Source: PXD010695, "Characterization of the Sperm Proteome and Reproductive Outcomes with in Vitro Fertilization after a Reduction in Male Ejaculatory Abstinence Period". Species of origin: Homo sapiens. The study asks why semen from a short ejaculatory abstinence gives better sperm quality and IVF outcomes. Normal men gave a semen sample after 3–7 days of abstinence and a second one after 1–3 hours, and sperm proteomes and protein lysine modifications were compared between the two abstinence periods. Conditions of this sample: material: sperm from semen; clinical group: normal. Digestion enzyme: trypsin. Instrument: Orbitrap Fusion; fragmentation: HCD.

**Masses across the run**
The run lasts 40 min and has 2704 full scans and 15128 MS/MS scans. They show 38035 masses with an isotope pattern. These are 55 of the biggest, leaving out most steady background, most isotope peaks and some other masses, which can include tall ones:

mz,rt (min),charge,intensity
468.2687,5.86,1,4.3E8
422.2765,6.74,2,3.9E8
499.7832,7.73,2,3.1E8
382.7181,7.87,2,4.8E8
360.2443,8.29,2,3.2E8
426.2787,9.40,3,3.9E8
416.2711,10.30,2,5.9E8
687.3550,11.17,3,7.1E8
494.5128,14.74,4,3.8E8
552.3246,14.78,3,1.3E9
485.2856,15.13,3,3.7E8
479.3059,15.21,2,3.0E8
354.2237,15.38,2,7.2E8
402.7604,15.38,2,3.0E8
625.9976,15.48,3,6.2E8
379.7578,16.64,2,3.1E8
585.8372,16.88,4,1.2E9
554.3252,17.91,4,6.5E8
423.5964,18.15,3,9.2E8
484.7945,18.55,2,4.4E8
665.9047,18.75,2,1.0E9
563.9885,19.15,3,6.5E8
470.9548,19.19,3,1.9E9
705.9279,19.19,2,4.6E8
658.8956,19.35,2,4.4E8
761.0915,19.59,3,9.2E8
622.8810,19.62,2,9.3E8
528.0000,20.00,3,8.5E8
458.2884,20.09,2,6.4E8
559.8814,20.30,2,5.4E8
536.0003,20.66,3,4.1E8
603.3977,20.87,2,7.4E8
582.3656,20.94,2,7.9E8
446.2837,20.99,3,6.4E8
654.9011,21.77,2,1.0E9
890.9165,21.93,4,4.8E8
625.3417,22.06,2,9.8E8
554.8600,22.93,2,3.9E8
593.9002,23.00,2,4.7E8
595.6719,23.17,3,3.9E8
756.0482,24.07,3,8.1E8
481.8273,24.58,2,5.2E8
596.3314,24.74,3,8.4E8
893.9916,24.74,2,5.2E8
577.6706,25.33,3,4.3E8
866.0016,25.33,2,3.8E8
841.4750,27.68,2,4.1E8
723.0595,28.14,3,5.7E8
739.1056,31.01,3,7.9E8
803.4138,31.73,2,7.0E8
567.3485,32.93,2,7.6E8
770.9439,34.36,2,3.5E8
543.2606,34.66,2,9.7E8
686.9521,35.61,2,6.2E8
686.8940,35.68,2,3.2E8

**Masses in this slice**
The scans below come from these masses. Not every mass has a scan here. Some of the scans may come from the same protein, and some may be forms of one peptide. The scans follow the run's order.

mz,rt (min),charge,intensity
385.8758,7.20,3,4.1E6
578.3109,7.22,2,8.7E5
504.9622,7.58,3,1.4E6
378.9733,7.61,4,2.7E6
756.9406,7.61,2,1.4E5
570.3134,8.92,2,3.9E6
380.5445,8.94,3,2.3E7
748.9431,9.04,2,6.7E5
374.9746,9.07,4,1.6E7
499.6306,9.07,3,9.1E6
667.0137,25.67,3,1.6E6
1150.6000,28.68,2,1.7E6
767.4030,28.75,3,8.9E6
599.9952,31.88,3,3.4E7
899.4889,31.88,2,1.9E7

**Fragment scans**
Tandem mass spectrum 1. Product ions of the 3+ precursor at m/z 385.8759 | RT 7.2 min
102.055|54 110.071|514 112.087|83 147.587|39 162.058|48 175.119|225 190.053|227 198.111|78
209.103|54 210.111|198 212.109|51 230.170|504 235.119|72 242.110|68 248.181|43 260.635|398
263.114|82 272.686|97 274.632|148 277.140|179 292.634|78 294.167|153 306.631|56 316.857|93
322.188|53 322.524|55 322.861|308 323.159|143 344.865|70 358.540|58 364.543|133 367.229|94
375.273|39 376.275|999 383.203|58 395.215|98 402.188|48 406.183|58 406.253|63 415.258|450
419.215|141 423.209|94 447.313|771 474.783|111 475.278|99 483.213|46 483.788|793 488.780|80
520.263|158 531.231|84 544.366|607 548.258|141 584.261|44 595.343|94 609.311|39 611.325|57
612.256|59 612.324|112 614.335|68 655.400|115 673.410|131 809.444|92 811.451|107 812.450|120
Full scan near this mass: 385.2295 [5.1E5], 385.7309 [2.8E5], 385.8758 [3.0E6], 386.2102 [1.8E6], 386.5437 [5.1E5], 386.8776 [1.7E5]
Annotation:
376.28: y1
483.79: y6(2+)
447.31: y2
544.37: y3
110.07: H immonium
230.17: whole tag
415.26: y5(2+)
322.86: y6(3+)
190.05: b1
520.26: int(HREP)
294.17: int(HR)
419.22: b3-64
548.26: b4-64
364.54: precursor-64(3+)
673.41: y4
655.40: y4-18
474.78: y6-18(2+)
475.28: y6-17(2+)
272.69: y3(2+)
423.21: int(HRE)
112.09: R-17 immonium
263.11: b2-64
242.11: b3(2+)
406.25: y5-18(2+)
612.26: b4
383.20: int(REP)
306.63: b4(2+)
102.06: E immonium
162.06: a1
483.21: b3
584.26: a4
Ranking:
1) (ac)-M(ox)HREPAK(tmt) (99%)

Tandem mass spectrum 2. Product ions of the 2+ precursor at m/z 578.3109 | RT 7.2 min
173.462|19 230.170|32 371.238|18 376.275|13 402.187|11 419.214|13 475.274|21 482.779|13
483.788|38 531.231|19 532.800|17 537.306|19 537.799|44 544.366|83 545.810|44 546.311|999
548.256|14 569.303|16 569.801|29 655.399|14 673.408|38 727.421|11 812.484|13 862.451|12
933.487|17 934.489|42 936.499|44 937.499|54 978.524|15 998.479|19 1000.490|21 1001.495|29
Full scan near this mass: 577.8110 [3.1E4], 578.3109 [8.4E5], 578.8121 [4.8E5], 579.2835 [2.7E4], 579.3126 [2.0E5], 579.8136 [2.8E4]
Same neutral mass as scan 1, in a different charge state and at about the same time. The peaks in common include that scan's y1, y3, y4 and y6(2+).
Annotation:
546.31: precursor-64(2+)
544.37: y3
673.41: y4
483.79: y6(2+)
230.17: whole tag
569.80: precursor-17(2+)
475.27: y6-17(2+)
569.30: precursor-18(2+)
655.40: y4-18
548.26: b4-64
376.28: y1
419.21: b3-64
812.48: y5-17
Ranking:
1) (ac)-M(ox)HREPAK(tmt) (90%)

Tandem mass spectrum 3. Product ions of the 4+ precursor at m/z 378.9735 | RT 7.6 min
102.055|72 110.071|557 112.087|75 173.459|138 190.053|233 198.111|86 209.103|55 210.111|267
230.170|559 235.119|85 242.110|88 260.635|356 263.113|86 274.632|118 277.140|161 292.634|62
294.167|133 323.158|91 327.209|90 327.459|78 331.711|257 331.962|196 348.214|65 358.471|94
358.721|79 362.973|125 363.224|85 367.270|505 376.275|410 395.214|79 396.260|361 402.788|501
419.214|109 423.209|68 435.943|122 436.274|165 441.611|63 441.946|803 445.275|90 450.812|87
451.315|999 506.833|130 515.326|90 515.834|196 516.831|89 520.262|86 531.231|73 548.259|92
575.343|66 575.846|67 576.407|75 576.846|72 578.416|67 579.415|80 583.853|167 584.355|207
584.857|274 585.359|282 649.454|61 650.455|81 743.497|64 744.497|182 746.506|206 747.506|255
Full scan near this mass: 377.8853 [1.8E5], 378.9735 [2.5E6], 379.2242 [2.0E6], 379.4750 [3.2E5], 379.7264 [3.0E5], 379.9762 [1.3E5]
Compared with scan 1, this peptide measures about 357.26 Da heavier. Shared peaks include that scan's b1, b3(2+) and y1. Moved by the same mass, divided by the ion's charge: scan 1's y3(2+) to 451.32 (y4(2+) here), y6(3+) to 441.95 (y7(3+) here).
Annotation:
451.32: y4(2+)
441.95: y7(3+)
230.17: whole tag
110.07: H immonium
367.27: y2(2+)
402.79: y3(2+)
376.28: y1
396.26: y6(3+)
331.71: y7(4+)
190.05: b1
331.96: y7(4+)+i
515.83: y5(2+)
294.17: int(HR)
506.83: y5-18(2+)
362.97: precursor-64(4+)
419.21: b3-64
548.26: b4-64
242.11: b3(2+)
263.11: b2-64
520.26: int(HREP)
363.22: precursor-64(4+)+i
112.09: R-17 immonium
102.06: E immonium
423.21: int(HRE)
Ranking:
1) (ac)-M(ox)HREPAK(tmt)K(tmt) (99%)

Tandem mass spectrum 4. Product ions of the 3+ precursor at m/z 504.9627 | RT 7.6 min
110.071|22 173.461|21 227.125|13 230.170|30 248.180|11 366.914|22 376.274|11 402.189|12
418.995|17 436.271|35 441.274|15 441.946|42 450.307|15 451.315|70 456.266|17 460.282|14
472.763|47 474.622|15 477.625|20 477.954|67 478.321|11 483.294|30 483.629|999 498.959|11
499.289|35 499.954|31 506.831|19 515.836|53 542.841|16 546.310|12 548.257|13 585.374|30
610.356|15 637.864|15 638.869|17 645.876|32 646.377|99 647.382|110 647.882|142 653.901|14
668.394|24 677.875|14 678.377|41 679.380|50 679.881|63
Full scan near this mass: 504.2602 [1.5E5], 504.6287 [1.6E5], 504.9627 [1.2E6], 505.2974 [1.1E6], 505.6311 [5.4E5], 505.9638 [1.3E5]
The same neutral mass as scan 3, in a different charge state and at about the same time. Recurring here: that scan's y1, y4(2+), y5(2+) and y7(3+).
Annotation:
483.63: precursor-64(3+)
451.32: y4(2+)
515.84: y5(2+)
441.95: y7(3+)
499.29: precursor-17(3+)
230.17: whole tag
585.37: y6-17(2+)
110.07: H immonium
506.83: y5-18(2+)
653.90: y7-17(2+)
548.26: b4-64
498.96: precursor-18(3+)
376.27: y1
Ranking:
1) (ac)-M(ox)HREPAK(tmt)K(tmt) (90%)

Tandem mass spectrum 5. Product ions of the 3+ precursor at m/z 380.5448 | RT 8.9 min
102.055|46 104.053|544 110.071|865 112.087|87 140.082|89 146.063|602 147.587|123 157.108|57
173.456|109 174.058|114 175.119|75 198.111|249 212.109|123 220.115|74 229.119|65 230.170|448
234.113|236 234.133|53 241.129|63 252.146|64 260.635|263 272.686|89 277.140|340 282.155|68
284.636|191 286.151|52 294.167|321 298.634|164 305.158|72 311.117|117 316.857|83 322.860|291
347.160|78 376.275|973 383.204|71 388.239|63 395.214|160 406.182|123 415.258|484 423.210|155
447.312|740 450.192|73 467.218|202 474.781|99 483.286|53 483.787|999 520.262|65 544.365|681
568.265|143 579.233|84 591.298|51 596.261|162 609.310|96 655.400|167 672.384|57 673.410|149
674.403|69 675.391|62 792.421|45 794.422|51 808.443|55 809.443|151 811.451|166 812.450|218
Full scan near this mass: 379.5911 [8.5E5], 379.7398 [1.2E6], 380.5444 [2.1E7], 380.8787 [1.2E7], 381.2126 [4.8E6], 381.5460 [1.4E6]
Against scan 1, this peptide measures about 15.99 Da lighter. Recurring here: scan 1's y1, y2, y3, y3(2+), y4, y5(2+), y6(2+) and y6(3+). Shifted by that mass, divided by the ion's charge: scan 1's b1 to 174.06, b3 to 467.22, b3(2+) to 234.11, b4 to 596.26, b4(2+) to 298.63.
Annotation:
483.79: y6(2+)
376.28: y1
110.07: H immonium
447.31: y2
544.37: y3
146.06: a1
104.05: M immonium
415.26: y5(2+)
230.17: whole tag
294.17: int(HR)
322.86: y6(3+)
234.11: b3(2+)
467.22: b3
655.40: y4-18
298.63: b4(2+)
596.26: b4
423.21: int(HRE)
673.41: y4
568.27: a4
311.12: b2
174.06: b1
474.78: y6-18(2+)
272.69: y3(2+)
112.09: R-17 immonium
579.23: b4-17
347.16: b5(2+)
450.19: b3-17
383.20: int(REP)
520.26: int(HREP)
286.15: int(RE)
102.06: E immonium
Ranking:
1) (ac)-MHREPAK(tmt) (99%)

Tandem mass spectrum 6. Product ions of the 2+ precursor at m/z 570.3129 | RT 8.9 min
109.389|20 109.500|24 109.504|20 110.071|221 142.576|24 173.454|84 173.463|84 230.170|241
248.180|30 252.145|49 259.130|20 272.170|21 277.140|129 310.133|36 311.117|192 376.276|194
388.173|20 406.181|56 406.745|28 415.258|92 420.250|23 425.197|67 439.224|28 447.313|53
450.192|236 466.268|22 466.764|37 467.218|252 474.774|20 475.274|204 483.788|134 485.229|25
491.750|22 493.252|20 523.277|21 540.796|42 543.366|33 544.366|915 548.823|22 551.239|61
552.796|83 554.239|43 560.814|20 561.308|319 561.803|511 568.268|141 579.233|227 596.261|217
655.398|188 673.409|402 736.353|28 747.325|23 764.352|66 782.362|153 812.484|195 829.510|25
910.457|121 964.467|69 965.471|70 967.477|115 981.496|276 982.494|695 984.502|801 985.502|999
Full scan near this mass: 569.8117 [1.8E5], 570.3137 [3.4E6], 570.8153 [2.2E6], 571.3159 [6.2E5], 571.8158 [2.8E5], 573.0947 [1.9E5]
The same neutral mass as scan 5, in a different charge state and at about the same time. The peaks in common include scan 5's b3, b4, y1, y2, y3, y4, y5(2+) and y6(2+).
Annotation:
544.37: y3
561.80: precursor-17(2+)
673.41: y4
561.31: precursor-18(2+)
467.22: b3
230.17: whole tag
450.19: b3-17
579.23: b4-17
110.07: H immonium
596.26: b4
475.27: y6-17(2+)
812.48: y5-17
376.28: y1
311.12: b2
655.40: y4-18
568.27: a4
483.79: y6(2+)
415.26: y5(2+)
764.35: b6
447.31: y2
736.35: a6
406.75: y5-17(2+)
439.22: a3
829.51: y5
747.33: b6-17
Ranking:
1) (ac)-MHREPAK(tmt) (99%)

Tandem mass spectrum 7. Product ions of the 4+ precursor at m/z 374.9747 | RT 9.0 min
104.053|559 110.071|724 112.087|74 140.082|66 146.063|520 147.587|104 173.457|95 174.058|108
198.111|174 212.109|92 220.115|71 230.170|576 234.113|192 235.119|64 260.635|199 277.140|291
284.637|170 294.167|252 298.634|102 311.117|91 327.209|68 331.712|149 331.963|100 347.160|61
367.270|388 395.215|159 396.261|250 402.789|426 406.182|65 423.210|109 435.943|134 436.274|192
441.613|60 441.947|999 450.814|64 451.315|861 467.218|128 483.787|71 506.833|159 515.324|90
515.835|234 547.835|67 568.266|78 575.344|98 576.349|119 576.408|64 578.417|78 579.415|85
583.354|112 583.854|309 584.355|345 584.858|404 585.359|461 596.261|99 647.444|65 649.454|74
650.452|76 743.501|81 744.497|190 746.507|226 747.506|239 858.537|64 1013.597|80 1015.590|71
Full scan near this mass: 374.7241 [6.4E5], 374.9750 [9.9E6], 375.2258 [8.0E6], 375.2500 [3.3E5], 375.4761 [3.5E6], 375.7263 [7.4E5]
Against scan 3, the neutral mass is about 16.00 Da lighter. Recurring here: scan 3's y2(2+), y3(2+), y4(2+), y5(2+), y6(3+), y7(3+) and y7(4+). Shifted by that mass, divided by the ion's charge: scan 3's b1 to 174.06, b3(2+) to 234.11.
Annotation:
441.95: y7(3+)
451.32: y4(2+)
110.07: H immonium
230.17: whole tag
104.05: M immonium
146.06: a1
402.79: y3(2+)
367.27: y2(2+)
294.17: int(HR)
396.26: y6(3+)
515.84: y5(2+)
234.11: b3(2+)
506.83: y5-18(2+)
331.71: y7(4+)
467.22: b3
423.21: int(HRE)
174.06: b1
298.63: b4(2+)
331.96: y7(4+)+i
596.26: b4
311.12: b2
568.27: a4
112.09: R-17 immonium
347.16: b5(2+)
Ranking:
1) (ac)-MHREPAK(tmt)K(tmt) (99%)

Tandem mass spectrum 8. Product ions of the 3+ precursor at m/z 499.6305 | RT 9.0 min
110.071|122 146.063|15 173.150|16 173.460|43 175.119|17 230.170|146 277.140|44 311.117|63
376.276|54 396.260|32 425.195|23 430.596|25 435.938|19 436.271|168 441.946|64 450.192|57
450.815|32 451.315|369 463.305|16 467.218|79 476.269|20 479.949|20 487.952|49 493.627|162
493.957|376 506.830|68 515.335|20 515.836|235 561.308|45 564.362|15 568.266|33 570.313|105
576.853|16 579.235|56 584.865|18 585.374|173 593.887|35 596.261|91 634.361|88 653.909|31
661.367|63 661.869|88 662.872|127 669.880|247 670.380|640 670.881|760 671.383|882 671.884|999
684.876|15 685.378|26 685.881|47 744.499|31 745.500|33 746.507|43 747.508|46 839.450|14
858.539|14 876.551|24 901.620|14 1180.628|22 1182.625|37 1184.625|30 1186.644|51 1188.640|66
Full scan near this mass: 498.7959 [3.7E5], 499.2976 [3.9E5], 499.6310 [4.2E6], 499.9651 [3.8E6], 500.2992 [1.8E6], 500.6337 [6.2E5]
The same neutral mass as scan 7, at another charge and at about the same time. The peaks in common include scan 7's b2, b3, b4, y4(2+), y5(2+), y6(3+) and y7(3+).
Annotation:
493.96: precursor-17(3+)
451.32: y4(2+)
515.84: y5(2+)
585.37: y6-17(2+)
493.63: precursor-18(3+)
230.17: whole tag
110.07: H immonium
596.26: b4
467.22: b3
506.83: y5-18(2+)
441.95: y7(3+)
311.12: b2
450.19: b3-17
579.24: b4-17
376.28: y1
561.31: b7(2+)
593.89: y6(2+)
568.27: a4
396.26: y6(3+)
653.91: y7-17(2+)
146.06: a1
901.62: y4
Ranking:
1) (ac)-MHREPAK(tmt)K(tmt) (98%)

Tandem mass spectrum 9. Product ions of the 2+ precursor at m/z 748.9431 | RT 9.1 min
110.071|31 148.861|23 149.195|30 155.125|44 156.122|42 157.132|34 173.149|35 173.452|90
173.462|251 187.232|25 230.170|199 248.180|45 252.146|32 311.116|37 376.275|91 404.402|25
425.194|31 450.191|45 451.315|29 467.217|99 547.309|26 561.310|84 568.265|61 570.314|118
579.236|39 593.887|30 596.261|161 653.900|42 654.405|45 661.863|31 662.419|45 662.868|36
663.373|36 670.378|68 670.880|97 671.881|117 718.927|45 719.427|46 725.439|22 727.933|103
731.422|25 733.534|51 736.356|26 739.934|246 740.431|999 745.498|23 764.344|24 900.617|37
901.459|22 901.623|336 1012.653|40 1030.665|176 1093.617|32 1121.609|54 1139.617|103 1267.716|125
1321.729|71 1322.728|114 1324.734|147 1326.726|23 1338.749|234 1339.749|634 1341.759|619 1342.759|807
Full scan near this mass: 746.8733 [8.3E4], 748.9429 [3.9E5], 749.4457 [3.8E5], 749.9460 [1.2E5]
Same neutral mass as scan 7, at another charge and at about the same time. The peaks in common include scan 7's b2, b3, b4 and y4(2+).
Annotation:
740.43: precursor-17(2+)
901.62: y4
739.93: precursor-18(2+)
230.17: whole tag
1030.67: y5
596.26: b4
467.22: b3
376.28: y1
561.31: b7(2+)
568.27: a4
1121.61: b7
733.53: y2
654.41: y7-17(2+)+i
450.19: b3-17
662.42: y7(2+)
653.90: y7-17(2+)
1012.65: y5-18
579.24: b4-17
311.12: b2
1093.62: a7
110.07: H immonium
593.89: y6(2+)
451.32: y4(2+)
736.36: a6
764.34: b6
Ranking:
1) (ac)-MHREPAK(tmt)K(tmt) (99%)

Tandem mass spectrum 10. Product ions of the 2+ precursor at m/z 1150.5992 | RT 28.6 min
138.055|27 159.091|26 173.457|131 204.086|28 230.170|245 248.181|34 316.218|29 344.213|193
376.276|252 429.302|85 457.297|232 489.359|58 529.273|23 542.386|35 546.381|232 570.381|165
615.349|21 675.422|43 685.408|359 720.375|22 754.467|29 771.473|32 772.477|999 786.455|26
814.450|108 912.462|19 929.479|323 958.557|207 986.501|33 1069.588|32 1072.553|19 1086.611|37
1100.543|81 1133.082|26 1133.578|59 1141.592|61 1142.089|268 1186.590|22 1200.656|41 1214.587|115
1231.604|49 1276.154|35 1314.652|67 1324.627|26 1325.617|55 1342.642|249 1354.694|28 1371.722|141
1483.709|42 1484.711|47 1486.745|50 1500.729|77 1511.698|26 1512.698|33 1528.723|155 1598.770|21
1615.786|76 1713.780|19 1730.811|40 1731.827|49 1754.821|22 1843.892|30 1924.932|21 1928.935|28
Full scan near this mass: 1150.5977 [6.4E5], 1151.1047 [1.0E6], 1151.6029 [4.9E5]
Annotation:
772.48: y5
685.41: b4
929.48: b6
1142.09: precursor-17(2+)
376.28: y1
1342.64: b10
230.17: whole tag
457.30: b2
546.38: y3
958.56: y6
344.21: b1
570.38: b3
1528.72: b11
1371.72: y10
1214.59: b9
814.45: b5
429.30: a2
1100.54: b8
1500.73: a11
1615.79: y12
1314.65: a10
1141.59: precursor-18(2+)
489.36: y2
1325.62: b10-17
1486.75: y11
1731.83: y13+i
675.42: y4
1200.66: y8
1730.81: y13
1086.61: y7
542.39: a3
986.50: b7
1512.70: b11-17+i
1069.59: y7-17
1843.89: y14
754.47: y5-18
316.22: a1
1354.69: y10-17
1324.63: b10-18
159.09: W immonium
786.46: a5
1511.70: b11-17
1186.59: a9
1754.82: b13
1598.77: y12-17
1924.93: b15
1072.55: a8
1713.78: y13-17
Ranking:
1) (tmt)-NLIDEDGNNQWPEGLK(tmt) (99%)

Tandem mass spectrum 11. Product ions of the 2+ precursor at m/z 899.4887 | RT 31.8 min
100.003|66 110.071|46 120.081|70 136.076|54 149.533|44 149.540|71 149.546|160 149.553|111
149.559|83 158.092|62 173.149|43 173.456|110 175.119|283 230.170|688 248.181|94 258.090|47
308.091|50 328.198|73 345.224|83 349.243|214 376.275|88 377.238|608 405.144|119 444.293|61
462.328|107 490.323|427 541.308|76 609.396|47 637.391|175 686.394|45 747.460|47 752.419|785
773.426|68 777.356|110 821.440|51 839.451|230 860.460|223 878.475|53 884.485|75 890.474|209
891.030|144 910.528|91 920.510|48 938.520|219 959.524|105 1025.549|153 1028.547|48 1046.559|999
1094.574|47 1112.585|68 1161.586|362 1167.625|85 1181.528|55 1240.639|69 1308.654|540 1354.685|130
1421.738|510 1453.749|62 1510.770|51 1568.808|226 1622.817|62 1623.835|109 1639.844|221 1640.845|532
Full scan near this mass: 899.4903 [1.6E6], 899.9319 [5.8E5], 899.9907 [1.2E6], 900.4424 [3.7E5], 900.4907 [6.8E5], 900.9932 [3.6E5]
Annotation:
1046.56: y10
752.42: b4
230.17: whole tag
377.24: b1
1308.65: y12
1421.74: y13
490.32: b2
1161.59: y11
175.12: y1
839.45: b5
860.46: y8
938.52: b6
349.24: a1
890.47: precursor-18(2+)
637.39: b3
1025.55: b7
1354.69: b10
462.33: a2
959.52: y9
910.53: a6
345.22: y3
541.31: y5-17
328.20: y3-17
120.08: F immonium
1240.64: b9
1112.59: b8
773.43: y7
1453.75: b11
158.09: y1-17
444.29: y4
1510.77: b12
821.44: b5-18
920.51: b6-18
1028.55: y10-18
609.40: a3
1094.57: b8-18
686.39: y6
Ranking:
1) (tmt)-FLFDSVSSQNVGLR (99%)

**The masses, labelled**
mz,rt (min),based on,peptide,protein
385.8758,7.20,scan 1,(ac)-M(ox)HREPAK(tmt),SLC25A31
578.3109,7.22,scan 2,(ac)-M(ox)HREPAK(tmt),SLC25A31
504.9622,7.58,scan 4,(ac)-M(ox)HREPAK(tmt)K(tmt),SLC25A31
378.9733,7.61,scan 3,(ac)-M(ox)HREPAK(tmt)K(tmt),SLC25A31
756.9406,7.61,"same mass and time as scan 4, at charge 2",(ac)-M(ox)HREPAK(tmt)K(tmt),SLC25A31
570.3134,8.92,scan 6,(ac)-MHREPAK(tmt),SLC25A31
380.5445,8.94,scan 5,(ac)-MHREPAK(tmt),SLC25A31
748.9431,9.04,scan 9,(ac)-MHREPAK(tmt)K(tmt),SLC25A31
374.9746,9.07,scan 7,(ac)-MHREPAK(tmt)K(tmt),SLC25A31
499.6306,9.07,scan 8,(ac)-MHREPAK(tmt)K(tmt),SLC25A31
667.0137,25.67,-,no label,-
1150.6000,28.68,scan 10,(tmt)-NLIDEDGNNQWPEGLK(tmt),IPO5
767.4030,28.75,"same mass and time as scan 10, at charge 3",(tmt)-NLIDEDGNNQWPEGLK(tmt),IPO5
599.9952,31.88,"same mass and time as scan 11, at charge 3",(tmt)-FLFDSVSSQNVGLR,IPO5
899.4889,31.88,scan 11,(tmt)-FLFDSVSSQNVGLR,IPO5

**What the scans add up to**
- Scans 1, 2, 3, 4, 5, 6, 7, 8 and 9: 2 peptides of ADP/ATP translocase 4 (SLC25A31, Q9H0C2). These scans cover residues 1-8 of its 315 residues.
- Scans 10 and 11: 2 peptides of Importin-5 (IPO5, O00410). These scans cover residues 119-148 of its 1097 residues.